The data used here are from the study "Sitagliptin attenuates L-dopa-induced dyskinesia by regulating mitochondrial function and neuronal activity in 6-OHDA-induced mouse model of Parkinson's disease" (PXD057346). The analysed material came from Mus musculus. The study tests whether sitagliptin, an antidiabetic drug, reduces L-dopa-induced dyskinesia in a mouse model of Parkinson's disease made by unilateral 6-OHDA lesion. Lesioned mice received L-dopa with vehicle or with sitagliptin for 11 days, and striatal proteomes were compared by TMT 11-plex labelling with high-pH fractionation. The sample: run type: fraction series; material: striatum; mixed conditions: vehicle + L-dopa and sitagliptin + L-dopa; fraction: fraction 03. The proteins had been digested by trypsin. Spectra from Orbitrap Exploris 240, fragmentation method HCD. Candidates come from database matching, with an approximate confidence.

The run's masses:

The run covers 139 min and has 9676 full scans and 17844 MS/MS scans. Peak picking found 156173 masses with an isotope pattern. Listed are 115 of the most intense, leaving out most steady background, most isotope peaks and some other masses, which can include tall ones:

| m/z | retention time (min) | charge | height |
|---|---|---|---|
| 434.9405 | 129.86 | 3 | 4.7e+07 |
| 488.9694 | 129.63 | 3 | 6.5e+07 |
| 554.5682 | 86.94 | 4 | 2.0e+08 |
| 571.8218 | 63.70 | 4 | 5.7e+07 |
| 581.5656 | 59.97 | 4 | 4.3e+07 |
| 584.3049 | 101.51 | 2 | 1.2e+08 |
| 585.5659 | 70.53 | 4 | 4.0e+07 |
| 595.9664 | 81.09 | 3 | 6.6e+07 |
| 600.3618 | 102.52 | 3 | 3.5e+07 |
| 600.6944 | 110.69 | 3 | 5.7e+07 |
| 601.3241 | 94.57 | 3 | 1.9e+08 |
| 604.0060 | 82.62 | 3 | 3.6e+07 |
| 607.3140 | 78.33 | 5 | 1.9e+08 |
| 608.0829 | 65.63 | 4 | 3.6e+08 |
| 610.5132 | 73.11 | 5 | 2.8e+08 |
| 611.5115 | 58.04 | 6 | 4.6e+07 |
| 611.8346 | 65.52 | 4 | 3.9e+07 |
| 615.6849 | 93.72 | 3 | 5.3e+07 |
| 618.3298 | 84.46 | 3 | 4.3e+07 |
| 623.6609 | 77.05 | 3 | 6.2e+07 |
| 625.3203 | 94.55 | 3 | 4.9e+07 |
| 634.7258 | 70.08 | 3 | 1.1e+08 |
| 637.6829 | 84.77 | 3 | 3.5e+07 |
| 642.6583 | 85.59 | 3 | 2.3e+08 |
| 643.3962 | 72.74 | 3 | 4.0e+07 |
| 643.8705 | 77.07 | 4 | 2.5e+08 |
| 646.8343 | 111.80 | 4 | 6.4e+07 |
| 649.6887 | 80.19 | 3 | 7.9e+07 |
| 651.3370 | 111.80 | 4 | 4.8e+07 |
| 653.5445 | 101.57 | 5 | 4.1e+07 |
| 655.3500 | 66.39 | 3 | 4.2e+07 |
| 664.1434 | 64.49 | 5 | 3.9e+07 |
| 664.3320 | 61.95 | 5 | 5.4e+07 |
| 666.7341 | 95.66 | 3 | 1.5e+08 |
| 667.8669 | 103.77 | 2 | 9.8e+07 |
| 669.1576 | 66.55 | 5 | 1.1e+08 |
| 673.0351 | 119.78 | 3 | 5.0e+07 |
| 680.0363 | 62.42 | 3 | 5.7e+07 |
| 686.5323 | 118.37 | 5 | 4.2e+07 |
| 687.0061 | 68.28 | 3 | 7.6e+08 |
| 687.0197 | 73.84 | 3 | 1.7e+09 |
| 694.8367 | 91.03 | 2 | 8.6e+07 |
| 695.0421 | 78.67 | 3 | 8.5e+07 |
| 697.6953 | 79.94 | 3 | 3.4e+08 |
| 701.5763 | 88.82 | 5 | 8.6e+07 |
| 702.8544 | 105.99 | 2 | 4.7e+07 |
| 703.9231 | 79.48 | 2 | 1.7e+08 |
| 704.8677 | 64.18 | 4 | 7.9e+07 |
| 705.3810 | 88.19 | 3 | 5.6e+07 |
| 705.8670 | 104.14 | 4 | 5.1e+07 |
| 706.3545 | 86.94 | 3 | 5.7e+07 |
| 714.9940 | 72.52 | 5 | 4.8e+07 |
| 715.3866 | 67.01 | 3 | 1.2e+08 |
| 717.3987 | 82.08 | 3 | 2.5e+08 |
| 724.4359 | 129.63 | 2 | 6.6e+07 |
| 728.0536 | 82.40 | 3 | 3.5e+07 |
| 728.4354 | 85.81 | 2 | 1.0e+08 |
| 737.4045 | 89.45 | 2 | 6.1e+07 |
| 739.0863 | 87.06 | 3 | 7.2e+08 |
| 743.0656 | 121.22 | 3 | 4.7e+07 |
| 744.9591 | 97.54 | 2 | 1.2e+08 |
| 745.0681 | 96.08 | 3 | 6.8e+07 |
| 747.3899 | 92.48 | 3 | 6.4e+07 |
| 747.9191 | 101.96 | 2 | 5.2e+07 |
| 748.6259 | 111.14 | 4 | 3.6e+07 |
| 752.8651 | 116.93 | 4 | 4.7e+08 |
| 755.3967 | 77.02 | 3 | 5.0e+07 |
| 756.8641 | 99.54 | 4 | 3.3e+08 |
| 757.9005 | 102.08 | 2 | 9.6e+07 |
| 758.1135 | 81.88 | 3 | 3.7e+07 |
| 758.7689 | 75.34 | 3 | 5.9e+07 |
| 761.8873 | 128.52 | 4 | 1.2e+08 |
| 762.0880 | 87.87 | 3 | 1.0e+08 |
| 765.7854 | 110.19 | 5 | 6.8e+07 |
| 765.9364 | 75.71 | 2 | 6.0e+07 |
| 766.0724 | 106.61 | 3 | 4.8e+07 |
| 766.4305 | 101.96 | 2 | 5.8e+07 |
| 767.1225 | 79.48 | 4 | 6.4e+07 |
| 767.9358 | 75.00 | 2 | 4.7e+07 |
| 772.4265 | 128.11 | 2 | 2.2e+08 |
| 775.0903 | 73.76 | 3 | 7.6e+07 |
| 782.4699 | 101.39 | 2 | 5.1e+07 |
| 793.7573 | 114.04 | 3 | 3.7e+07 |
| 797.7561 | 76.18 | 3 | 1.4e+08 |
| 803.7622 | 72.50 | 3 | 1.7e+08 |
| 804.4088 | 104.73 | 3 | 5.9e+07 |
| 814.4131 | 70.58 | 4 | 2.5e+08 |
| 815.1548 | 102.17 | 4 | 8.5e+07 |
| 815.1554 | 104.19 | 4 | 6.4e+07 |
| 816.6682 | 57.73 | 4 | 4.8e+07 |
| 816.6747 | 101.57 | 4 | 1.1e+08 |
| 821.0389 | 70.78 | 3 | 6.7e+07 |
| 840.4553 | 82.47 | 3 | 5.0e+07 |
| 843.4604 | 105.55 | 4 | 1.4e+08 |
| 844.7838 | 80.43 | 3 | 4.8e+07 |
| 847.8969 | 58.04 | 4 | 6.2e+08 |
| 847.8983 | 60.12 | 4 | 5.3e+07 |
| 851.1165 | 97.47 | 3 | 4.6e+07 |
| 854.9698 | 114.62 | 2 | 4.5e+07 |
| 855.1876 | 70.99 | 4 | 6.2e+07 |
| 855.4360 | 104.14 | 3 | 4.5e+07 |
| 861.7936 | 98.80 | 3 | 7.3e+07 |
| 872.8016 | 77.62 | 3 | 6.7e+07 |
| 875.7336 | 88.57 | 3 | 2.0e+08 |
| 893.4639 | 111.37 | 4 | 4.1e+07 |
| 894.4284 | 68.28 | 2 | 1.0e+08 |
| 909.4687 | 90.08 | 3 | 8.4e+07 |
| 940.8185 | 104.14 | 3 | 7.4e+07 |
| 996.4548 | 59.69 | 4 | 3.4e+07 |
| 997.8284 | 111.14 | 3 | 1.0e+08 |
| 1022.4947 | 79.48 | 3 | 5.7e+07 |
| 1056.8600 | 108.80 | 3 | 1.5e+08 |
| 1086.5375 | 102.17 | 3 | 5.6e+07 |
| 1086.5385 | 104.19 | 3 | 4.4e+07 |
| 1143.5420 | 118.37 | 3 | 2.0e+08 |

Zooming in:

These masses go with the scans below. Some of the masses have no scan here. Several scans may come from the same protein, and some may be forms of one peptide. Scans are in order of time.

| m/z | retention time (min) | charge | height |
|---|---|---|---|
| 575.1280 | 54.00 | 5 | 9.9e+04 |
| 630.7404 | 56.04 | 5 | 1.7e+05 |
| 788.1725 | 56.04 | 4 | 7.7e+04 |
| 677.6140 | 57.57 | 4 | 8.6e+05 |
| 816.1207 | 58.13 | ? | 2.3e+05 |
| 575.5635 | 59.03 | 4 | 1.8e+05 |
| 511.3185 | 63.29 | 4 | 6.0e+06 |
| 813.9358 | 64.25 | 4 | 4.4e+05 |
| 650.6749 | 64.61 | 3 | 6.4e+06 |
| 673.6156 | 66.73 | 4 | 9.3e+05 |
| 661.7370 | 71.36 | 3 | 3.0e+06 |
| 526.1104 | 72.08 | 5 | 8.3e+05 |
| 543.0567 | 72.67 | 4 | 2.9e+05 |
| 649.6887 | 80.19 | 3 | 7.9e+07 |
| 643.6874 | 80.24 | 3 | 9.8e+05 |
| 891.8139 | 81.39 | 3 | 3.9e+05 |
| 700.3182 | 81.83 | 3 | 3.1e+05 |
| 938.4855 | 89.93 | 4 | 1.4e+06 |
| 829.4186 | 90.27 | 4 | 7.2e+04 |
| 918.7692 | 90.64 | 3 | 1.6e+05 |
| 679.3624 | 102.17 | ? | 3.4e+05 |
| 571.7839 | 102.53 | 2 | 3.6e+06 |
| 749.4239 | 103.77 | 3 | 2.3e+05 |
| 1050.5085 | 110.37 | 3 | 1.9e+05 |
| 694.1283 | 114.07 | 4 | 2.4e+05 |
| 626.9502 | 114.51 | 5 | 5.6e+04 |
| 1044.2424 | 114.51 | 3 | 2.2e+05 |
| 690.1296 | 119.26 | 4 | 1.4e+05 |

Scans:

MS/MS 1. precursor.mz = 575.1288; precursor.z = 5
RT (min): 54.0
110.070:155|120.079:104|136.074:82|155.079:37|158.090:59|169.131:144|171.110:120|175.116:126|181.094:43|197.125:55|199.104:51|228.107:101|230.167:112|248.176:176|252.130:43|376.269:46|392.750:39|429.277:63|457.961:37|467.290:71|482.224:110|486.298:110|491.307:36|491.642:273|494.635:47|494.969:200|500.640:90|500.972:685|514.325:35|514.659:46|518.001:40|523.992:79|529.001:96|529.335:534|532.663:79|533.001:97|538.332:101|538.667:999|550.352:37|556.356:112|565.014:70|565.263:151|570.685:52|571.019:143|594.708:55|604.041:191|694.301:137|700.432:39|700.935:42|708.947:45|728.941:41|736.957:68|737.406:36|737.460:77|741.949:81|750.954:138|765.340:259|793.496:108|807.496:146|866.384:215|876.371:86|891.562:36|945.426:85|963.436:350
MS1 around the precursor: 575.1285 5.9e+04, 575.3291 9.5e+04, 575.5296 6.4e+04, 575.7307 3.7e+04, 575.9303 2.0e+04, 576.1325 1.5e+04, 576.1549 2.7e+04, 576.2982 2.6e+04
Candidate sequences:
- [+229.1629]-K[+229.1629]FGK[+229.1629]HGGTIPVVPTAEFQDR (99%)
Labelled peaks: b9+++ at 538.667, b8+++ at 500.972, y8 at 963.436, y6 at 765.340, y7 at 866.384, b11+++ at 604.041, imm. H at 110.070, y4 at 565.263, b9++ at 807.496, int PV-CO at 169.131, b10+++ at 571.019, b8++ at 750.954, y5 at 694.301, y1 at 175.116, int PT-CO at 171.110, tag ion at 230.167, y8++ at 482.224, imm. F at 120.079, y8-H2O at 945.426, b8-H2O++ at 741.949, b7+++ at 467.290, b5+++ at 429.277, y1-NH3 at 158.090, int PV at 197.125, int PT at 199.104, int PT-H2O at 181.094, b7++ M+1 at 700.935, b7++ at 700.432

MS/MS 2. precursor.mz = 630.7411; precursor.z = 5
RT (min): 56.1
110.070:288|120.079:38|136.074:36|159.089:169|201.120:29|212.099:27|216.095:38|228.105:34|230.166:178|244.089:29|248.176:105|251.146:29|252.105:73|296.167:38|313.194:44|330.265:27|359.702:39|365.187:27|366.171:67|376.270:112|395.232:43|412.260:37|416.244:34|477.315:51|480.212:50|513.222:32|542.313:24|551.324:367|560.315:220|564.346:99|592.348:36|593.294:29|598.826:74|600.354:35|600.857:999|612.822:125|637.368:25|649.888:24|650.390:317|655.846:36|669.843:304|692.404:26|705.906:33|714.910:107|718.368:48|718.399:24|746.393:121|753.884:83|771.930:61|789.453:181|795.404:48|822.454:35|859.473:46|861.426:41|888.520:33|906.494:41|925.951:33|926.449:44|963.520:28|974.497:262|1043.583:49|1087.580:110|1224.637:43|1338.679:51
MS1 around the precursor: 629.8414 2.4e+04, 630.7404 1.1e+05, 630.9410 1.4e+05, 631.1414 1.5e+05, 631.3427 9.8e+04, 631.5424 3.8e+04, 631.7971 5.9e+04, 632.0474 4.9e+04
Candidate sequences:
- SDK[+229.1629]WIDIHNPATNEVVGRVPQSTK[+229.1629] (99%)
Labelled peaks: y9++ at 600.857, y8++ at 551.324, y10++ at 650.390, b9++ at 669.843, imm. H at 110.070, b6 at 974.497, b3 at 560.315, y5 at 789.453, tag ion at 230.166, imm. W at 159.089, b8++ at 612.822, b4 at 746.393, y1 at 376.270, b7 at 1087.580, y11++ at 714.910, y3 at 564.346, b11++ at 753.884, int HN at 252.105, int DIH at 366.171, y12++ at 771.930, y2 at 477.315, b9 at 1338.679, int DIHN at 480.212, b12-H2O++ at 795.404, b10++ at 718.368, b5 at 859.473, int VGR at 313.194, b14++ M+1 at 926.449, b8 at 1224.637, y5++ at 395.232, y15++ at 906.494, b13++ at 861.426, int TN at 216.095, int VVGR at 412.260, y9-NH3++ at 592.348, y13++ at 822.454, y11-H2O++ at 705.906, y6 at 888.520, b14++ at 925.951, int PATNE at 513.222, int IH at 251.146, int NE at 244.089, y16++ at 963.520, b4-NH3++ at 365.187, int NP at 212.099, y4 at 692.404, a4 at 718.399

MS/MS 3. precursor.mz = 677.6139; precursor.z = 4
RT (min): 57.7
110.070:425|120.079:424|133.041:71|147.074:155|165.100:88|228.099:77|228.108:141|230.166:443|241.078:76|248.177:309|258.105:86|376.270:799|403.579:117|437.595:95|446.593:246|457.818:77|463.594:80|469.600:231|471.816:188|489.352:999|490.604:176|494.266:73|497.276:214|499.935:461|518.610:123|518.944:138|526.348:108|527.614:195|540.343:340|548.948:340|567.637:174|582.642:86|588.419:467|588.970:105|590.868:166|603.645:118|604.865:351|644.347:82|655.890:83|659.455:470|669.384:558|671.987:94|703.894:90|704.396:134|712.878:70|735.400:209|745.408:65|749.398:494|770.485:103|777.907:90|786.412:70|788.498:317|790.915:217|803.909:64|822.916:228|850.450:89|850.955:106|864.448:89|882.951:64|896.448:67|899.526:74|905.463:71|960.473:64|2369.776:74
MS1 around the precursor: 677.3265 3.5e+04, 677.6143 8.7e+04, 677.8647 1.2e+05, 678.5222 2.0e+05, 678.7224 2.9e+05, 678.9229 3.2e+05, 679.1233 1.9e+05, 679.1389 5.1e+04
Candidate sequences:
- [+229.1629]-IIK[+229.1629]EHEEC[+57.0215]M[+15.9949]FQEAVIK[+229.1629] (99%)
Labelled peaks: y2 at 489.352, y1 at 376.270, b7++ at 669.384, b8++ at 749.398, y4 at 659.455, y3 at 588.419, b8+++ at 499.935, tag ion at 230.166, imm. H at 110.070, imm. F at 120.079, b6++ at 604.865, b5++ at 540.343, b9+++ at 548.948, y5 at 788.498, b7+++ at 446.593, b9++ at 822.916, b4++ at 471.816, b6+++ at 403.579, y5-H2O at 770.485, int QE at 258.105, y6-NH3 at 899.526, imm. C(cam) at 133.041, b10++ at 896.448, b11++ at 960.473

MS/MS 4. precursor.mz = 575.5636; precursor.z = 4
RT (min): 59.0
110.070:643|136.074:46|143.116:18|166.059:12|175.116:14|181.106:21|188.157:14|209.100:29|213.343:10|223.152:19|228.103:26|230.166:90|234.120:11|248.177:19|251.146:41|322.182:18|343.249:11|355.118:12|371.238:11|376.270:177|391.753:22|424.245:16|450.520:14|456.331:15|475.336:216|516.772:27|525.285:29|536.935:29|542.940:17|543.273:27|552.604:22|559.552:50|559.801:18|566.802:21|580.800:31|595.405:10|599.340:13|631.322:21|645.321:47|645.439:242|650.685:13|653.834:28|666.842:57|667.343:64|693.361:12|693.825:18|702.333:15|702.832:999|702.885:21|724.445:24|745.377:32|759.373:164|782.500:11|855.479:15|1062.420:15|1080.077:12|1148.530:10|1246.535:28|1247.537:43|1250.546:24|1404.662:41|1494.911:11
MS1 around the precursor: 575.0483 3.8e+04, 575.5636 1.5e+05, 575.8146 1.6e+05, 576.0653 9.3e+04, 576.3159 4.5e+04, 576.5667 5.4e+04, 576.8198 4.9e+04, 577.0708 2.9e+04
Candidate sequences:
- [+229.1629]-LIREMC[+57.0215]QEDLHAVVK[+229.1629] (99%)
Labelled peaks: b9++ at 702.832, imm. H at 110.070, y4 at 645.439, y2 at 475.336, y1 at 376.270, b10++ at 759.373, tag ion at 230.166, b8++ at 645.321, int LH at 251.146, b9 at 1404.662, b7++ at 580.800, int HA at 209.100, b6++ at 516.772, b4-NH3 at 724.445, y5++ at 391.753, int HA-CO at 181.106, int LH-CO at 223.152, int LHA at 322.182, b9-H2O++ at 693.825, b5-NH3 at 855.479, b2 at 456.331, b1 at 343.249, b4++ at 371.238, y5 at 782.500, b3-NH3 at 595.405

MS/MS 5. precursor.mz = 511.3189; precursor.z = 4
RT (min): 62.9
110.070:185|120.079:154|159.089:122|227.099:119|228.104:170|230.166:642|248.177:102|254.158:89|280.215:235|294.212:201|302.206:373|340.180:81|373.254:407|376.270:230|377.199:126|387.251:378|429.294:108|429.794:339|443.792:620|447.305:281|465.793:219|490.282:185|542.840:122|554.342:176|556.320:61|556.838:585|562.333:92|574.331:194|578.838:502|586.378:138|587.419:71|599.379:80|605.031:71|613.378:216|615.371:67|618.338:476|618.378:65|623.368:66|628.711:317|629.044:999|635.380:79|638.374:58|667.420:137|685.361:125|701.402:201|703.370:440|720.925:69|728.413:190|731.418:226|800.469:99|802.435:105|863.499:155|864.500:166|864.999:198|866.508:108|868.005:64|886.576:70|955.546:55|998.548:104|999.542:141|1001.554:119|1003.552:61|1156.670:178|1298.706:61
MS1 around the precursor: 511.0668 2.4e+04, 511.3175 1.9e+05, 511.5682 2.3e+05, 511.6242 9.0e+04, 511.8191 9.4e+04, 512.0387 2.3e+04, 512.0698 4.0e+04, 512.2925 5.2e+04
Candidate sequences:
- [+229.1629]-K[+229.1629]WLPELVDRAK[+229.1629] (99%)
Labelled peaks: tag ion at 230.166, b3++ at 443.792, b5++ at 556.838, y8++ at 578.838, b2++ at 387.251, y3++ at 302.206, y2 at 447.305, y1 at 376.270, y6++ at 465.793, b6++ at 613.378, y4-NH3 at 701.402, b1++ at 294.212, y10++ at 728.413, y8 at 1156.670, y3-NH3 at 586.378, imm. W at 159.089, y2-H2O at 429.294, y5-NH3 at 800.469, int LPE at 340.180, y9++ at 635.380, b1 at 587.419, b3 at 886.576

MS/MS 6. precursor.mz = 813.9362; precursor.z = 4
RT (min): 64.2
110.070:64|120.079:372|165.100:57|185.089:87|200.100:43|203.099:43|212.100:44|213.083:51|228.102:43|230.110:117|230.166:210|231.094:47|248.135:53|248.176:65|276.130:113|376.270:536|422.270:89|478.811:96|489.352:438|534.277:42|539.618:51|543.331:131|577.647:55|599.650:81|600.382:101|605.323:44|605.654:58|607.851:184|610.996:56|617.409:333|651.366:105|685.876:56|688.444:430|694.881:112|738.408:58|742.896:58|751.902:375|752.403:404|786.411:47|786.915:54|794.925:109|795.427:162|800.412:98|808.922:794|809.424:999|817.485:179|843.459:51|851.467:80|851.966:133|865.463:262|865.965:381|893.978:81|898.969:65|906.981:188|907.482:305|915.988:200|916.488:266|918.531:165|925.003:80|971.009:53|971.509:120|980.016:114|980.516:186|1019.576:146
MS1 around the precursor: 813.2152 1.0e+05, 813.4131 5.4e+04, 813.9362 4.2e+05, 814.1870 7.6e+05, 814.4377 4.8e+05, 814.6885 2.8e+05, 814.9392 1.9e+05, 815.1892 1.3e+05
Candidate sequences:
- [+229.1629]-QQK[+229.1629]LEESSNNLTQFQTTEAQLK[+229.1629] (99%)
Labelled peaks: b10++ M+1 at 809.424, b10++ at 808.922, y1 at 376.270, y2 at 489.352, y4 at 688.444, b9++ M+1 at 752.403, b11++ M+1 at 865.965, b9++ at 751.902, imm. F at 120.079, y3 at 617.409, b12-NH3++ at 907.482, b12++ M+1 at 916.488, b11++ at 865.463, tag ion at 230.166, b12++ at 915.988, b12-H2O++ at 906.981, b13++ M+1 at 980.516, b6++ at 607.851, y5 at 817.485, y6 at 918.531, y7 at 1019.576, b5++ at 543.331, b13-NH3++ at 971.509, int TQ at 230.110, b13++ at 980.016, int QF at 276.130, b8++ at 694.881, b7++ at 651.366, y3-NH3 at 600.382, b10-NH3++ at 800.412, b4++ at 478.811, b3++ at 422.270, int TT-H2O at 185.089, b9-H2O++ at 742.896, b8-H2O++ at 685.876, b13-H2O++ at 971.009, int QF-CO at 248.135, int TE-H2O at 213.083, int TE at 231.094, int TQ-H2O at 212.100, int AQ at 200.100, int TT at 203.099

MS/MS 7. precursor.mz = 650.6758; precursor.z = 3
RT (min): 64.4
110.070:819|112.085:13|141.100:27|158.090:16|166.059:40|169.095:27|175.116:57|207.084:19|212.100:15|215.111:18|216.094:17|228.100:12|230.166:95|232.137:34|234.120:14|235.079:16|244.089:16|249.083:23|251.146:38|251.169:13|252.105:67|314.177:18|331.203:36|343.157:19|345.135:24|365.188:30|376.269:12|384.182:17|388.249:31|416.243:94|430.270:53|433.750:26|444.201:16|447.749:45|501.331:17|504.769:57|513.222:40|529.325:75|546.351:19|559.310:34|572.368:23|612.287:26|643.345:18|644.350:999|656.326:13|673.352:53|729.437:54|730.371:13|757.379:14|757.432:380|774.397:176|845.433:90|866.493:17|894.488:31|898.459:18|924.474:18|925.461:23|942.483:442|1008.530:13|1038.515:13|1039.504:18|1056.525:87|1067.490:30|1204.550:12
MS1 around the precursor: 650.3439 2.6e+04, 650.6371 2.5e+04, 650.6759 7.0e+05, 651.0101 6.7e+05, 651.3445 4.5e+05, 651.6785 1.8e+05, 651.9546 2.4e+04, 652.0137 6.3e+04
Candidate sequences:
- [+229.1629]-WIDIHNPATNEVVGR (99%)
Labelled peaks: b3 at 644.350, imm. H at 110.070, y9 at 942.483, b4 at 757.432, y7 at 774.397, tag ion at 230.166, b1 at 416.243, y8 at 845.433, y10 at 1056.525, b2 at 529.325, int HN at 252.105, y1 at 175.116, b6++ at 504.769, a4 at 729.437, y6 at 673.352, y4 at 430.270, b5++ at 447.749, int PATNE at 513.222, int IH at 251.146, y3 at 331.203, y2 at 232.137, y5 at 559.310, b5 at 894.488, a1 at 388.249, int IHN at 365.188, int PA-CO at 141.100, int PA at 169.095, int PATNEV at 612.287, int TNE at 345.135, y9-NH3 at 925.461, int NEV at 343.157, y2-NH3 at 215.111, y3-NH3 at 314.177, y9-H2O at 924.474, y10-NH3 at 1039.504, int TN at 216.094, a5 at 866.493, a2 at 501.331, int NPAT at 384.182, int NE at 244.089, y1-NH3 at 158.090, int TNEV at 444.201, int NP at 212.100, y6-NH3 at 656.326, y10-H2O at 1038.515, imm. R-NH3 at 112.085, b6 at 1008.530

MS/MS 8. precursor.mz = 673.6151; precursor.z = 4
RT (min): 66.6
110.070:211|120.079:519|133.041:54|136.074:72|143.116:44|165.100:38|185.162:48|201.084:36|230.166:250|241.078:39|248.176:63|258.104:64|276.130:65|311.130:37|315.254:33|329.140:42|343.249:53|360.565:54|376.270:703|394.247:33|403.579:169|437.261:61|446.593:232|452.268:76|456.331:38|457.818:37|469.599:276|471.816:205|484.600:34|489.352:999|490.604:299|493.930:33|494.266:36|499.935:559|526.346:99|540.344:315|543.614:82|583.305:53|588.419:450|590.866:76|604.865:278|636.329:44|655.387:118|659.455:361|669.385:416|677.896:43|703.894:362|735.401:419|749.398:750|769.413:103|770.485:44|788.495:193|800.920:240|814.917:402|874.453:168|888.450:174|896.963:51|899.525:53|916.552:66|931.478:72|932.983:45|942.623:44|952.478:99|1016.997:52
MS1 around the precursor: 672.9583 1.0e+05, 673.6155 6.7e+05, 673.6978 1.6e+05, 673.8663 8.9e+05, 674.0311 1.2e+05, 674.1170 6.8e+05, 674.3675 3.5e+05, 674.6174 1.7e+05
Compared with scan 3, this peptide measures about 16.00 Da lighter. Shared peaks include that scan's b7+++, b8++, b8+++, y1, y2, y3, y4 and y5. Moved by the same mass, divided by the ion's charge: that scan's b9++ to 814.917, b9+++ to 543.614, b10++ to 888.450, b11++ to 952.478.
Candidate sequences:
- [+229.1629]-IIK[+229.1629]EHEEC[+57.0215]MFQEAVIK[+229.1629] (99%)
Labelled peaks: y2 at 489.352, b8++ at 749.398, y1 at 376.270, b8+++ at 499.935, imm. F at 120.079, y3 at 588.419, b7++ at 669.385, b9++ at 814.917, y4 at 659.455, b5++ at 540.344, b6++ at 604.865, tag ion at 230.166, b7+++ at 446.593, imm. H at 110.070, b4++ at 471.816, y5 at 788.495, b10++ at 888.450, b6+++ at 403.579, b11++ at 952.478, b9+++ at 543.614, y6 at 916.552, int FQ at 276.130, int QE at 258.104, imm. C(cam) at 133.041, b5+++ at 360.565, y6-NH3 at 899.525, b1 at 343.249, b12++ at 1016.997, y5-H2O at 770.485, b4 at 942.623, int QEA at 329.140, b2 at 456.331, int QEA-H2O at 311.130, int EA at 201.084, a1 at 315.254

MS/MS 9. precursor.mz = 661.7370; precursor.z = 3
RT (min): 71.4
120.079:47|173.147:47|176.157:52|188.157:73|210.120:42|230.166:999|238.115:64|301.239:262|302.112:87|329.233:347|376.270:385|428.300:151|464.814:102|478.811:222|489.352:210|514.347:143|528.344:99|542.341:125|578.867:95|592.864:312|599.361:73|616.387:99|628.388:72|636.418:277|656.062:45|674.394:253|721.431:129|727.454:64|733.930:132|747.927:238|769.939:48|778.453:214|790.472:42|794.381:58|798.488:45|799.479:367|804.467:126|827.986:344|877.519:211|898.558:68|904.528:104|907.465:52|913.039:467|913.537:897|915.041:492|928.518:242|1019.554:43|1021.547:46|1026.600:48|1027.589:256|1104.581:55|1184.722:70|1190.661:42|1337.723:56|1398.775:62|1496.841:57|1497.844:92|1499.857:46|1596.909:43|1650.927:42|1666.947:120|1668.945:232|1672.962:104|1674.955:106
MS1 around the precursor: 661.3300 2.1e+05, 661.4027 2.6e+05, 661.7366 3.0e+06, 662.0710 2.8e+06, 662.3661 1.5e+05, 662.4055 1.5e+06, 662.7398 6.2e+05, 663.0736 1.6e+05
Candidate sequences:
- [+229.1629]-VVNGK[+229.1629]VEYFLK[+229.1629] (99%)
Labelled peaks: tag ion at 230.166, y1 at 376.270, y4 at 799.479, b1 at 329.233, y10++ at 827.986, b7++ at 592.864, y3 at 636.418, a1 at 301.239, y6 at 1027.589, b8++ at 674.394, y5 at 928.518, b9++ at 747.927, b5++ at 478.811, y9++ at 778.453, y2 at 489.352, b2 at 428.300, a3 at 514.347, y8++ at 721.431, b10++ at 804.467, b3 at 542.341, b6++ at 528.344, b4 at 599.361, int VNGK[+229.1629] at 628.388, b7 at 1184.722, y9-NH3++ at 769.939, imm. F at 120.079, parent-NH3+++ at 656.062

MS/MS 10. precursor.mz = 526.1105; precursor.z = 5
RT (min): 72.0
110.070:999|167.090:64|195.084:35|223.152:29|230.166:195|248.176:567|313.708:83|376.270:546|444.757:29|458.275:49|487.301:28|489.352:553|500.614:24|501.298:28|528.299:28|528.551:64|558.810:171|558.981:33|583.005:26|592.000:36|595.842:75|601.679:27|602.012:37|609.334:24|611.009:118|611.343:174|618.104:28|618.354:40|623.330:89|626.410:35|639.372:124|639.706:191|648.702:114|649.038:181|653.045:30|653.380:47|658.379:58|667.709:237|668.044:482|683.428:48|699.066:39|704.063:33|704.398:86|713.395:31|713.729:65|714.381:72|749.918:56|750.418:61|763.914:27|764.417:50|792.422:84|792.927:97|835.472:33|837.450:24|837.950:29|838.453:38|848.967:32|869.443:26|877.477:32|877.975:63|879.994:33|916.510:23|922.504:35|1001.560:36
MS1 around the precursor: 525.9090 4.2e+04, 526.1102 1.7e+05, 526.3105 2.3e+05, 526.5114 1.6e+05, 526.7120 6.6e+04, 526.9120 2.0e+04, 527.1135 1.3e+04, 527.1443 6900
Candidate sequences: unidentified

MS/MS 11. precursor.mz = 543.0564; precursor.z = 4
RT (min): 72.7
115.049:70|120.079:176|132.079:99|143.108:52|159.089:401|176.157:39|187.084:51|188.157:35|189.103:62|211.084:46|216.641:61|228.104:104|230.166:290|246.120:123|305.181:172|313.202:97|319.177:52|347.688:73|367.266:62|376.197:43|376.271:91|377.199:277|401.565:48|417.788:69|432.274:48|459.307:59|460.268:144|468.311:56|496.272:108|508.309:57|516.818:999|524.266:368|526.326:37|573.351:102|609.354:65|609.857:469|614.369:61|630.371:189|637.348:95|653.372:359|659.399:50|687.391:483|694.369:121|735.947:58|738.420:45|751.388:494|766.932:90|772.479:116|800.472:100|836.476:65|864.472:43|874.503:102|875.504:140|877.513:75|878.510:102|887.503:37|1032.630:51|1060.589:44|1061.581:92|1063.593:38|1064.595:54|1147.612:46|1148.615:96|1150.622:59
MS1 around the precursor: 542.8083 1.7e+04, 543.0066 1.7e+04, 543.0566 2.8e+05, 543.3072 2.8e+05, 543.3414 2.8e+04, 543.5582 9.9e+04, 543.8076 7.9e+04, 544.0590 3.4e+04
Candidate sequences:
- [+229.1629]-M[+15.9949]FIGGLSWDT[-18.0106]TK[+229.1629]K[+229.1629] (45%)
- [+229.1629]-M[+15.9949]FIGGLSWD[-18.0106]TTK[+229.1629]K[+229.1629] (40%)
- none of these (15%)
Too few site-determining ions to place the modification firmly.
Labelled peaks for the leading candidate: y5++ at 516.818, b5 at 751.388, b5-CH4SO at 687.391, y6++ at 609.857, imm. W at 159.089, b2 at 524.266, y7++ at 653.372, tag ion at 230.166, b1 at 377.199, b4-CH4SO at 630.371, imm. F at 120.079, b2-CH4SO at 460.268, b4 at 694.369, a2 at 496.272, b3-CH4SO at 573.351, b6-CH4SO at 800.472, b3 at 637.348, y1 at 376.271, y10++ at 766.932, int GG at 115.049, y3++ at 417.788, a3 at 609.354, a6 at 836.476, y2++ at 367.266, y4++ at 459.307, y5-NH3++ at 508.309, y5 at 1032.630, y9++ at 738.420, b6 at 864.472, b7-CH4SO at 887.503

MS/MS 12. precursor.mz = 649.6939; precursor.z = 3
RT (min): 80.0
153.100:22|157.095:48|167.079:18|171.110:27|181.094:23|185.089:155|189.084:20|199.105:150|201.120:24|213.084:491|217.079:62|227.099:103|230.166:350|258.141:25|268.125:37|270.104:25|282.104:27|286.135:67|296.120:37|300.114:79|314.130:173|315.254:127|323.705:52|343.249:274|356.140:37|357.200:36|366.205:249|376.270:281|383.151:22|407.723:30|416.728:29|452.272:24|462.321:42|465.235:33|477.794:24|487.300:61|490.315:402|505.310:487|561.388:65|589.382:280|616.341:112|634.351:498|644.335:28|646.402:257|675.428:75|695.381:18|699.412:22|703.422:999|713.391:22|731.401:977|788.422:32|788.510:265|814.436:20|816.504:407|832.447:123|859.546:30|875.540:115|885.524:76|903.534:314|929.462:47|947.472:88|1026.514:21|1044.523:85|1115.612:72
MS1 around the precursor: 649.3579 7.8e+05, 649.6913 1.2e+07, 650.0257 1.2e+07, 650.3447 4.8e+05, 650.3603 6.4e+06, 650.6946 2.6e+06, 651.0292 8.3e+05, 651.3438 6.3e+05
Candidate sequences:
- [+229.1629]-IFVGGLSPDTPEEK[+229.1629] (90%)
Labelled peaks: b5 at 703.422, y4 at 731.401, y3 at 634.351, int PD at 213.084, y2 at 505.310, b6 at 816.504, b2 at 490.315, tag ion at 230.166, b7 at 903.534, y1 at 376.270, b3 at 589.382, b1 at 343.249, a6 at 788.510, b4 at 646.402, y4++ at 366.205, int PDT at 314.130, int SP at 185.089, int TP at 199.105, a1 at 315.254, y5 at 832.447, a7 at 875.540, y3-H2O at 616.341, int PE at 227.099, y6 at 947.472, y7 at 1044.523, int SPD at 300.114, b7-H2O at 885.524, a5 at 675.428, b9 at 1115.612, a3 at 561.388, int DT at 217.079, y2-H2O at 487.300, int VG at 157.095, y6-H2O at 929.462, a2 at 462.321, int PEE at 356.140, int PDT-H2O at 296.120, y4-H2O++ at 357.200, y6-H2O++ at 465.235, y5-H2O++ at 407.723, y5++ at 416.728, int GL at 171.110, int SPD-H2O at 282.104, int GLS at 258.141, int LS at 201.120, int TP-H2O at 181.094, y4-H2O at 713.391, y7-H2O at 1026.514, y5-H2O at 814.436, int DT-CO at 189.084, int SP-H2O at 167.079

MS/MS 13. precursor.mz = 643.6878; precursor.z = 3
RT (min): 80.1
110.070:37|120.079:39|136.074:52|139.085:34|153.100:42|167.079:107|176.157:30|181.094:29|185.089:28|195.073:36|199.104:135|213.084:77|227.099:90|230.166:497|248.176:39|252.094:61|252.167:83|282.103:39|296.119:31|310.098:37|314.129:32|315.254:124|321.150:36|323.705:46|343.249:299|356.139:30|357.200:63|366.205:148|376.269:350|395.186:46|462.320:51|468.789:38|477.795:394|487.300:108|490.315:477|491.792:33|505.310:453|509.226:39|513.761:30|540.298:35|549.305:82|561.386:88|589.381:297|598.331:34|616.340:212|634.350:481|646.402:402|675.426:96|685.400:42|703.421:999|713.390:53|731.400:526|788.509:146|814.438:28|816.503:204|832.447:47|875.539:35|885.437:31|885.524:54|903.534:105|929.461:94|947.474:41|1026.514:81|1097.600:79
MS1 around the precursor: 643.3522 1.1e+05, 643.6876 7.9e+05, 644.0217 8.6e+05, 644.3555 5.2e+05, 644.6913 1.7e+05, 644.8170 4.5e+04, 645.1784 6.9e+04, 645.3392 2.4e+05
Compared with scan 12, this peptide measures about 18.02 Da lighter. The peaks in common include scan 12's b6, b7, y1, y2, y3, y4, y4++ and y5. Shifted by that mass: that scan's b9 to 1097.600, y6 to 929.461, y7 to 1026.514.
Candidate sequences:
- [+229.1629]-IFVGGLSPD[-18.0106]TPEEK[+229.1629] (55%)
- none of these (45%)
Labelled peaks: b5 at 703.421, y4 at 731.400, tag ion at 230.166, y3 at 634.350, b2 at 490.315, y2 at 505.310, b4 at 646.402, y1 at 376.269, b1 at 343.249, b3 at 589.381, y3-H2O at 616.340, b6 at 816.503, y4++ at 366.205, a6 at 788.509, int TP at 199.104, a1 at 315.254, y2-H2O at 487.300, int PD[-18.0106]-CO at 167.079, b7 at 903.534, a5 at 675.426, y6 at 929.461, int PE at 227.099, a3 at 561.386, y7 at 1026.514, b9 at 1097.600, y4-H2O++ at 357.200, b7-H2O at 885.524, y4-H2O at 713.390, a2 at 462.320, y5 at 832.447, int LSPD[-18.0106] at 395.186, imm. F at 120.079, int SPD[-18.0106] at 282.103, int PD[-18.0106] at 195.073, a7 at 875.539, int PD[-18.0106]T at 296.119, y7++ at 513.761, int PEE at 356.139, int TP-H2O at 181.094, y5-H2O at 814.438, int SP at 185.089

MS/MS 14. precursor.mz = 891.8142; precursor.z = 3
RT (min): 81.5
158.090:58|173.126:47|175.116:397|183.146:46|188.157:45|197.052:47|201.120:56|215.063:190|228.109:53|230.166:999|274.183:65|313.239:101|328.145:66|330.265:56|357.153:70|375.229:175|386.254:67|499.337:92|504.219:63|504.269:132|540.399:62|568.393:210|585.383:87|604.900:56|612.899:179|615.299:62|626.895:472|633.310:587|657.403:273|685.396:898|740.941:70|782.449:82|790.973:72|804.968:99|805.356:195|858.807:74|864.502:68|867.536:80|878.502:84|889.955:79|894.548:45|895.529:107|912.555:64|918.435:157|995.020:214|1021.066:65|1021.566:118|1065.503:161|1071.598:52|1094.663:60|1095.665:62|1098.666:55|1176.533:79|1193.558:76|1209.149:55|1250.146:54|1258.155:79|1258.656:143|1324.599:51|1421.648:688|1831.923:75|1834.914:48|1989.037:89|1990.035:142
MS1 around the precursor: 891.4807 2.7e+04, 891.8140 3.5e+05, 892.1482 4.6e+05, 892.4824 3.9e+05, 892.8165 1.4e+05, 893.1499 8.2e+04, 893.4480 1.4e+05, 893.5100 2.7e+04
Candidate sequences:
- [+229.1629]-NLK[+100.0160]PIK[+229.1629]PMQFLGDEETVR (90%)
Labelled peaks: tag ion at 230.166, b3 at 685.396, y12 at 1421.648, y5 at 633.310, b6++ at 626.895, y1 at 175.116, a3 at 657.403, y15++ at 995.020, int PIK[+229.1629] at 568.393, y7 at 805.356, y3 at 375.229, y9 at 1065.503, y8 at 918.435, y15 M+1 at 1990.035, y4 at 504.269, b13++ M+1 at 1021.566, b5 at 895.529, b9++ at 804.968, y15 at 1989.037, b10++ at 878.502, b4 at 782.449, a5 at 867.536, y13++ at 889.955, y10-NH3 at 1176.533, y10 at 1193.558, int PMQ at 357.153, b8++ at 740.941, y2 at 274.183, b13++ at 1021.066, int PMQF at 504.219, y5-H2O at 615.299, y1-NH3 at 158.090, int TV at 201.120, y11 at 1324.599, int TV-CO at 173.126

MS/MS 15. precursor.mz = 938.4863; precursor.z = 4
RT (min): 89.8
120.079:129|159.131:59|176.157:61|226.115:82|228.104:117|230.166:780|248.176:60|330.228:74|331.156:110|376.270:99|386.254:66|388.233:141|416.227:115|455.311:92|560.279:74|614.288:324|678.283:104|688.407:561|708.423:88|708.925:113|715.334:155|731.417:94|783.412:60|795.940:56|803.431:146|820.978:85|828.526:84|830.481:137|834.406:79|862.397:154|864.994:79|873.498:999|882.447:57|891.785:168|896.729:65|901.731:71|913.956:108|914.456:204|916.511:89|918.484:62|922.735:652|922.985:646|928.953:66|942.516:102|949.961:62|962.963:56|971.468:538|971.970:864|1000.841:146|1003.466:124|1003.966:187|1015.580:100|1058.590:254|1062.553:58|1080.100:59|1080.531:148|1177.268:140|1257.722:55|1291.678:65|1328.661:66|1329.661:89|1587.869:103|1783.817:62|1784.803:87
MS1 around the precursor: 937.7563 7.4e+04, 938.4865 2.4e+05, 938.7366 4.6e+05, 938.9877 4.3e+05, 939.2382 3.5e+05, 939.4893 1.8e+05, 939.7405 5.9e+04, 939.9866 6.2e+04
Candidate sequences:
- [+229.1629]-GEM[+15.9949]DTFPTFK[+229.1629]FDDPK[+229.1629]FEVIDK[+229.1629]PQS (90%)
Labelled peaks: y11++ at 873.498, tag ion at 230.166, y4 at 688.407, b4-CH4SO at 614.288, b13++ M+1 at 1003.966, b5-CH4SO at 715.334, b6-CH4SO at 862.397, y5 at 803.431, a2 at 388.233, int PK[+229.1629]FEV at 830.481, imm. F at 120.079, b13++ at 1003.466, b2 at 416.227, y3 at 331.156, b4 at 678.283, y18+++ at 942.516, y7 at 1015.580, int PK[+229.1629]FE at 731.417, y6 at 916.511, y9 at 1291.678

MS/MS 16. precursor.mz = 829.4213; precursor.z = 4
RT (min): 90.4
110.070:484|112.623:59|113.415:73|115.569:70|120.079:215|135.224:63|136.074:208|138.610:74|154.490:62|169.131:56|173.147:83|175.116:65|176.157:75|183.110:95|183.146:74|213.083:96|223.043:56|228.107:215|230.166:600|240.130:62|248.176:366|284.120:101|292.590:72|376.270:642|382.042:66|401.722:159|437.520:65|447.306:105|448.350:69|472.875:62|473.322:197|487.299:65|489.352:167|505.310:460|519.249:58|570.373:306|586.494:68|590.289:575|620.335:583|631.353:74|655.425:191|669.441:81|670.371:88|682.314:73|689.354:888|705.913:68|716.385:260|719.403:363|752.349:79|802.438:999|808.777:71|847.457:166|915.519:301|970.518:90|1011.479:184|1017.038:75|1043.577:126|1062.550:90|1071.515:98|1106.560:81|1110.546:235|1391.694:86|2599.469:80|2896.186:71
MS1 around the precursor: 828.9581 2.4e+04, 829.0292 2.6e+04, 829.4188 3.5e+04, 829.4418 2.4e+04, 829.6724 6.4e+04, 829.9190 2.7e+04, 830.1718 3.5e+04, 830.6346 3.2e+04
Candidate sequences:
- [+229.1629]-GTSDVLLQAETLAEEHSELSQQVDEK[+229.1629] (90%)
Labelled peaks: b6 at 802.438, b5 at 689.354, y1 at 376.270, tag ion at 230.166, y3 at 620.335, b4 at 590.289, imm. H at 110.070, y2 at 505.310, y4 at 719.403, b7 at 915.519, y5 at 847.457, b8 at 1043.577, y7 at 1062.550, y10 at 1391.694, y2-H2O at 487.299

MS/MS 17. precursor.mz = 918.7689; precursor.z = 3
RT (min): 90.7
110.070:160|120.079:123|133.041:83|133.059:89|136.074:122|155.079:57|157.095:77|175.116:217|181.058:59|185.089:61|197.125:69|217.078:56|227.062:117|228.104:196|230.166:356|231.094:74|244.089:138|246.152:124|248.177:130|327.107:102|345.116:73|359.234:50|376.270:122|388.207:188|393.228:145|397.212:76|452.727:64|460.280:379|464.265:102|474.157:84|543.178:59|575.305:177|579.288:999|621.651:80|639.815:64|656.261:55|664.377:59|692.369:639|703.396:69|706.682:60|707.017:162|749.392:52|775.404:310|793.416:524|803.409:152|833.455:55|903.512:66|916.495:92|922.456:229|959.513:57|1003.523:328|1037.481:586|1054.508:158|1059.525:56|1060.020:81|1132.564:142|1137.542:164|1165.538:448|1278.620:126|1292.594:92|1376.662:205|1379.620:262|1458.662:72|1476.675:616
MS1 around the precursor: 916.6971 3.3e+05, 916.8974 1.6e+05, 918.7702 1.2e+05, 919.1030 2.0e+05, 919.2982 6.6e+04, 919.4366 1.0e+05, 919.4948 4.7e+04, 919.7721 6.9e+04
Candidate sequences:
- [+229.1629]-YADLTEDQLPSC[+57.0215]ESLK[+100.0160]DTIAR (90%)
Labelled peaks: b3 at 579.288, b4 at 692.369, y12 at 1476.675, b7 at 1037.481, b5 at 793.416, b8 at 1165.538, y4 at 460.280, tag ion at 230.166, y8 at 1003.523, b5-H2O at 775.404, y11 at 1379.620, b6 at 922.456, y1 at 175.116, y5 at 575.305, a8 at 1137.542, y6 at 803.409, b1 at 393.228, y9 at 1132.564, int DQ at 244.089, b9 at 1278.620, y2 at 246.152, imm. Y at 136.074, b2 at 464.265, int PSC[+57.0215]-H2O at 327.107, y10 at 1292.594, y7 at 916.495, int PSC[+57.0215]E at 474.157, imm. C(cam) at 133.041, int PS-CO at 157.095, int TE at 231.094, int PSC[+57.0215] at 345.116, y12-H2O at 1458.662, int PS at 185.089, a4 at 664.377, int ES at 217.078, y3 at 359.234

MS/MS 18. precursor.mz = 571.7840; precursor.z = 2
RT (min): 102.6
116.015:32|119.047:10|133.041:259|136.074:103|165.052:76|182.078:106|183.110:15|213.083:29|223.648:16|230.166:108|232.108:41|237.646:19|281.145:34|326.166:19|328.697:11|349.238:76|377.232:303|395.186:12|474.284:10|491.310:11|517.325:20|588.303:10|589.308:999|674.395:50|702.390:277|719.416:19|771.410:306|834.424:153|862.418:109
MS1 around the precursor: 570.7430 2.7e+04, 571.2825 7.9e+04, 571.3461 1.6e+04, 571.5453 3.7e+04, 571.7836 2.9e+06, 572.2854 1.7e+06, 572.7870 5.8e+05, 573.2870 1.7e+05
Candidate sequences:
- [+229.1629]-FPDLC[+57.0215]VY (99%)
Labelled peaks: b3 at 589.308, b1 at 377.232, b4 at 702.390, imm. C(cam) at 133.041, a5 at 834.424, b5 at 862.418, tag ion at 230.166, y1 at 182.078, imm. Y at 136.074, a1 at 349.238, a4 at 674.395, y2 at 281.145, int PD at 213.083, int PDL at 326.166, b2 at 474.284

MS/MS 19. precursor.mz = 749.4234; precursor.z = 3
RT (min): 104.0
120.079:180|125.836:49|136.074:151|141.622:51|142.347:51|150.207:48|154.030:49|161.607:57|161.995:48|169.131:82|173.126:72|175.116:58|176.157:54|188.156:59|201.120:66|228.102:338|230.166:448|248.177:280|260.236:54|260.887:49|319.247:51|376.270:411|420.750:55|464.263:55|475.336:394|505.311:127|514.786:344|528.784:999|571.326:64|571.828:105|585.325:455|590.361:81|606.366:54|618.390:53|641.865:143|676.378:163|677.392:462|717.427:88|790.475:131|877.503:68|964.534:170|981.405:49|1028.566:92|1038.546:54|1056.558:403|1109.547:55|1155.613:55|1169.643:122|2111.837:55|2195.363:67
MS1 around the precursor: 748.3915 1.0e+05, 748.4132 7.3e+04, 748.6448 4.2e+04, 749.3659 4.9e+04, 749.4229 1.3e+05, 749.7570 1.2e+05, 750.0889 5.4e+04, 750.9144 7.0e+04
Candidate sequences:
- [+229.1629]-AFHSPSSLILHK[+229.1629]GTHR (45%)
- none of these (55%)
Labelled peaks: b8++ at 528.784, b3 at 585.325, tag ion at 230.166, b8 at 1056.558, imm. F at 120.079, y15-H2O++ at 964.534, b10++ at 641.865, b9 at 1169.643, a8 at 1028.566, y1 at 175.116, b8-H2O at 1038.546

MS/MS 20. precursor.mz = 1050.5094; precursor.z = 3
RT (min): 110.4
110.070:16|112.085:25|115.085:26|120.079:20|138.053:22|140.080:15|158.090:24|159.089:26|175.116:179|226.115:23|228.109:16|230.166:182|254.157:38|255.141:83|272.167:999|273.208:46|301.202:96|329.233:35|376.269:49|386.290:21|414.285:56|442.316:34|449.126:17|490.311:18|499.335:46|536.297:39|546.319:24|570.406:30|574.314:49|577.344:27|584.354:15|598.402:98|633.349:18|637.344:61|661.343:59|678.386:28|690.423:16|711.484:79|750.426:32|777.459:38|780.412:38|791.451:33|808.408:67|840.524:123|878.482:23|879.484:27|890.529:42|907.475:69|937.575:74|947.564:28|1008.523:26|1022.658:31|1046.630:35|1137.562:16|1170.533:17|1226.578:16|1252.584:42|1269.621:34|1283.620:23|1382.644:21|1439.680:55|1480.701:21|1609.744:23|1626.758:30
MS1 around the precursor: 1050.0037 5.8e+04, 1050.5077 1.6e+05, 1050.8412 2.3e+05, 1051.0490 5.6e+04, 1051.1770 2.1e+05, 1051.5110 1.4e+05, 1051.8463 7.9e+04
Candidate sequences:
- [+229.1629]-ALC[+57.0215]SFVTEDEVEWMRQAGLLTPDPR (99%)
Labelled peaks: y2 at 272.167, tag ion at 230.166, y1 at 175.116, b1 at 301.202, y2-NH3 at 255.141, b6 at 907.475, b5 at 808.408, b4 at 661.343, b2 at 414.285, b23++ at 1439.680, b3 at 574.314, a1 at 273.208, b9 at 1252.584, y2-H2O at 254.157, a5 at 780.412, a6 at 879.484, b7 at 1008.523, imm. W at 159.089, imm. R-NH3 at 112.085, a3 at 546.319, y1-NH3 at 158.090, b12 at 1609.744, b11 at 1480.701, a2 at 386.290, imm. F at 120.079, a4 at 633.349, b8 at 1137.562, b19++ at 1226.578

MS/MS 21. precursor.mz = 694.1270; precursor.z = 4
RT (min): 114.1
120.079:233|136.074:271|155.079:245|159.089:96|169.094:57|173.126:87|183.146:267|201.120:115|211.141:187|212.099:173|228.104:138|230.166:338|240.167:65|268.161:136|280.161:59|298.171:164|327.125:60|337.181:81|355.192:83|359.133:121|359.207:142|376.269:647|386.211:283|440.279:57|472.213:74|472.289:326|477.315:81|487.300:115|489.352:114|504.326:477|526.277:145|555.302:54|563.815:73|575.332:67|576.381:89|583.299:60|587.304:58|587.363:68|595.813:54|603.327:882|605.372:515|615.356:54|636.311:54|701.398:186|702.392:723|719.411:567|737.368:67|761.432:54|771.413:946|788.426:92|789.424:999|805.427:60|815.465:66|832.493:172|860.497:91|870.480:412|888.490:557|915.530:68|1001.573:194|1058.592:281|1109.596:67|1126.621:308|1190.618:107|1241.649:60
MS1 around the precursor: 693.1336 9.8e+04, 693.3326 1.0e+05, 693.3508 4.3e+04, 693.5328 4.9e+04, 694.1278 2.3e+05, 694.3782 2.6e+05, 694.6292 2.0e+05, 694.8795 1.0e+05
Candidate sequences:
- [+229.1629]-ELMVSVLGPLSIDPNM[+15.9949]LNTQK[+229.1629] (99%)
Labelled peaks: b5 at 789.424, b5-H2O at 771.413, b3 at 603.327, b4 at 702.392, y1 at 376.269, y4 at 719.411, b6 at 888.490, y3 at 605.372, y2 at 504.326, b6-H2O at 870.480, tag ion at 230.166, b2 at 472.289, y8-CH4SO at 1126.621, b8 at 1058.592, int PL-CO at 183.146, int GP at 155.079, b7 at 1001.573, int PL at 211.141, y4-H2O at 701.398, int PN at 212.099, y5 at 832.493, int PLS at 298.171, int PLSID at 526.277, b1 at 359.207, int LGP at 268.161, int PNM[+15.9949] at 359.133, y2-NH3 at 487.300, int LS at 201.120, y8 at 1190.618, a6 at 860.497, int LS-CO at 173.126, int GPLS at 355.192, int PNM[+15.9949]L at 472.213, y8-CH4SO++ at 563.815, y6-CH4SO at 915.530, y3-H2O at 587.363, a3 at 575.332, y5-NH3 at 815.465, y9-CH4SO at 1241.649, int DPN at 327.125, int PLS-H2O at 280.161, y8-NH3++ at 587.304, y8++ at 595.813, a5 at 761.432

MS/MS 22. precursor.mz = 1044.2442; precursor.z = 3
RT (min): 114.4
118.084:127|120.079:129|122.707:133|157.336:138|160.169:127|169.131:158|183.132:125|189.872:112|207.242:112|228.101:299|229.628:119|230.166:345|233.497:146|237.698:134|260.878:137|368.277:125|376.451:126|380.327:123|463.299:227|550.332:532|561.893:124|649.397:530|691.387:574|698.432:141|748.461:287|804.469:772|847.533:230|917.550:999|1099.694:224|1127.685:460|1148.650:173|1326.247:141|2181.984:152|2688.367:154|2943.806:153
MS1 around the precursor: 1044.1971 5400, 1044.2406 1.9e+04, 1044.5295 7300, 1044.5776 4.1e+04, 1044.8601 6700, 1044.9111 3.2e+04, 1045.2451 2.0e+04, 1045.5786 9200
Candidate sequences:
- [+229.1629]-YGIQILPLPVMGGQSQASDVVVVSSK[+229.1629] (90%)
Labelled peaks: b6 at 917.550, b5 at 804.469, b4 at 691.387, y3 at 550.332, y4 at 649.397, b8 at 1127.685, tag ion at 230.166, y5 at 748.461, y6 at 847.533, y2 at 463.299, a8 at 1099.694, y9 at 1148.650

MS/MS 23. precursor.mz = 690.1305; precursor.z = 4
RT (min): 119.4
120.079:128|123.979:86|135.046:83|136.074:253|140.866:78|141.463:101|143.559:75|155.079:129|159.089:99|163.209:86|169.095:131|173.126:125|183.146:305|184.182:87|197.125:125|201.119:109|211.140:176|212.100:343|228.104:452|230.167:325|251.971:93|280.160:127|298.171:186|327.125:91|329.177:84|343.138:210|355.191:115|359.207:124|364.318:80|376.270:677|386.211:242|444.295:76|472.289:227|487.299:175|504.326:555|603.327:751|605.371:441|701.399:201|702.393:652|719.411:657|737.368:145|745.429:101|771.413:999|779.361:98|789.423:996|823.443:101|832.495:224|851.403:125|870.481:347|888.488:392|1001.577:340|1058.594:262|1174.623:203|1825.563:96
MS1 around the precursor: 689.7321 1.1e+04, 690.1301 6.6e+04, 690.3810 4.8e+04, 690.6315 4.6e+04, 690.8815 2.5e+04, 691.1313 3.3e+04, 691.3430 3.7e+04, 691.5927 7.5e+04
Against scan 21, this peptide measures about 15.99 Da lighter. Recurring here: scan 21's b6, b7, b8, y1, y2, y3, y4 and y5. Moved by the same mass: that scan's y8 to 1174.623.
Candidate sequences:
- [+229.1629]-ELMVSVLGPLSIDPNMLNTQK[+229.1629] (99%)
Labelled peaks: b5-H2O at 771.413, b5 at 789.423, b3 at 603.327, y1 at 376.270, y4 at 719.411, b4 at 702.393, y2 at 504.326, y3 at 605.371, b6 at 888.488, b6-H2O at 870.481, int PN at 212.100, b7 at 1001.577, tag ion at 230.167, int PL-CO at 183.146, b8 at 1058.594, b2 at 472.289, y5 at 832.495, int PNM at 343.138, y8 at 1174.623, y4-H2O at 701.399, int PLS at 298.171, int PL at 211.140, y2-NH3 at 487.299, int GP at 155.079, int PLS-H2O at 280.160, int LS-CO at 173.126, b1 at 359.207, int GPLS at 355.191, int LS at 201.119, int DPN at 327.125, int LNT at 329.177, a2 at 444.295

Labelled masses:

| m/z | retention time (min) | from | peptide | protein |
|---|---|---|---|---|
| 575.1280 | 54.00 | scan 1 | [+229.1629]-K[+229.1629]FGK[+229.1629]HGGTIPVVPTAEFQDR | Glud1 |
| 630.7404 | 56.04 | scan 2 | SDK[+229.1629]WIDIHNPATNEVVGRVPQSTK[+229.1629] | Aldh6a1 |
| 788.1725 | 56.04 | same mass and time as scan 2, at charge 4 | SDK[+229.1629]WIDIHNPATNEVVGRVPQSTK[+229.1629] | Aldh6a1 |
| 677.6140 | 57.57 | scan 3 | [+229.1629]-IIK[+229.1629]EHEEC[+57.0215]M[+15.9949]FQEAVIK[+229.1629] | Efr3b |
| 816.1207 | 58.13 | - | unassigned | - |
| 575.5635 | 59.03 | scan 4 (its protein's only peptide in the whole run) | [+229.1629]-LIREMC[+57.0215]QEDLHAVVK[+229.1629] | Glt1d1 (rests on one peptide) |
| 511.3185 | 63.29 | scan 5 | [+229.1629]-K[+229.1629]WLPELVDRAK[+229.1629] | Aldh6a1 |
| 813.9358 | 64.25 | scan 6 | [+229.1629]-QQK[+229.1629]LEESSNNLTQFQTTEAQLK[+229.1629] | Dst |
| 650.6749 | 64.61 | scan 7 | [+229.1629]-WIDIHNPATNEVVGR | Aldh6a1 |
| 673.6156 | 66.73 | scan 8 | [+229.1629]-IIK[+229.1629]EHEEC[+57.0215]MFQEAVIK[+229.1629] | Efr3b |
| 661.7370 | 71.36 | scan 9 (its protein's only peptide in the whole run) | [+229.1629]-VVNGK[+229.1629]VEYFLK[+229.1629] | Cbx3 (rests on one peptide) |
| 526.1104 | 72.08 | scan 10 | unassigned | - |
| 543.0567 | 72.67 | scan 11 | [+229.1629]-M[+15.9949]FIGGLSWDT[-18.0106]TK[+229.1629]K[+229.1629] (site uncertain) | Hnrnpd |
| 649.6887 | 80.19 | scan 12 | [+229.1629]-IFVGGLSPDTPEEK[+229.1629] | Hnrnpd |
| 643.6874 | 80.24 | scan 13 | [+229.1629]-IFVGGLSPD[-18.0106]TPEEK[+229.1629] (uncertain) | Hnrnpd, if the peptide is right |
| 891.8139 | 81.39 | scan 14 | [+229.1629]-NLK[+100.0160]PIK[+229.1629]PMQFLGDEETVR | Pgam1 |
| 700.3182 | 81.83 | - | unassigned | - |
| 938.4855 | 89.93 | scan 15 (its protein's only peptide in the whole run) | [+229.1629]-GEM[+15.9949]DTFPTFK[+229.1629]FDDPK[+229.1629]FEVIDK[+229.1629]PQS | Atp5pf (rests on one peptide) |
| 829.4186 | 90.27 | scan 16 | [+229.1629]-GTSDVLLQAETLAEEHSELSQQVDEK[+229.1629] | Dst |
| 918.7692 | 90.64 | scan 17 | [+229.1629]-YADLTEDQLPSC[+57.0215]ESLK[+100.0160]DTIAR | Pgam1 |
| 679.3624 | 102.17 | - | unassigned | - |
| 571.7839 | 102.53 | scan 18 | [+229.1629]-FPDLC[+57.0215]VY | Efr3b (or a close relative) |
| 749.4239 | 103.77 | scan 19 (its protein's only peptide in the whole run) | [+229.1629]-AFHSPSSLILHK[+229.1629]GTHR (only a guess) | Zfp759, if the peptide is right (rests on one peptide) |
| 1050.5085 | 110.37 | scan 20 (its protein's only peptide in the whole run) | [+229.1629]-ALC[+57.0215]SFVTEDEVEWMRQAGLLTPDPR | Mrps9 (rests on one peptide) |
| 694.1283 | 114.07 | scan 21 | [+229.1629]-ELMVSVLGPLSIDPNM[+15.9949]LNTQK[+229.1629] | Dst |
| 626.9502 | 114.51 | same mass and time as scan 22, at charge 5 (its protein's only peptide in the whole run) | [+229.1629]-YGIQILPLPVMGGQSQASDVVVVSSK[+229.1629] | Os9 (rests on one peptide) |
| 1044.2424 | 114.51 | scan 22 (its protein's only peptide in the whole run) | [+229.1629]-YGIQILPLPVMGGQSQASDVVVVSSK[+229.1629] | Os9 (rests on one peptide) |
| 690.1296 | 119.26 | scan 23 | [+229.1629]-ELMVSVLGPLSIDPNMLNTQK[+229.1629] | Dst |

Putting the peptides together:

- Scans 2, 5 and 7: 3 peptides of Methylmalonate-semialdehyde/malonate-semialdehyde dehydrogenase [acylating], mitochondrial (Aldh6a1, Q9EQ20). These scans cover residues 53-76 and 331-341 of its 535 residues.
- Scans 3, 8 and 18: 2 peptides of Protein EFR3 homolog B (Efr3b, Q6ZQ18). These scans cover residues 365-380 and 811-817 of its 817 residues. 1 of the peptides could also come from a close relative.
- Scans 6, 16, 21 and 23: 3 peptides of Dystonin (Dst, Q91ZU6). These scans cover residues 4548-4569, 4576-4596 and 5068-5093 of its 7393 residues.
- Scans 11 and 12: 2 peptides of Heterogeneous nuclear ribonucleoprotein D0 (Hnrnpd, Q60668). These scans cover residues 99-111 and 184-197 of its 355 residues. Scan 13 may belong here too.
- Scans 14 and 17: 2 peptides of Phosphoglycerate mutase 1 (Pgam1, Q9DBJ1). These scans cover residues 142-162 and 223-240 of its 254 residues.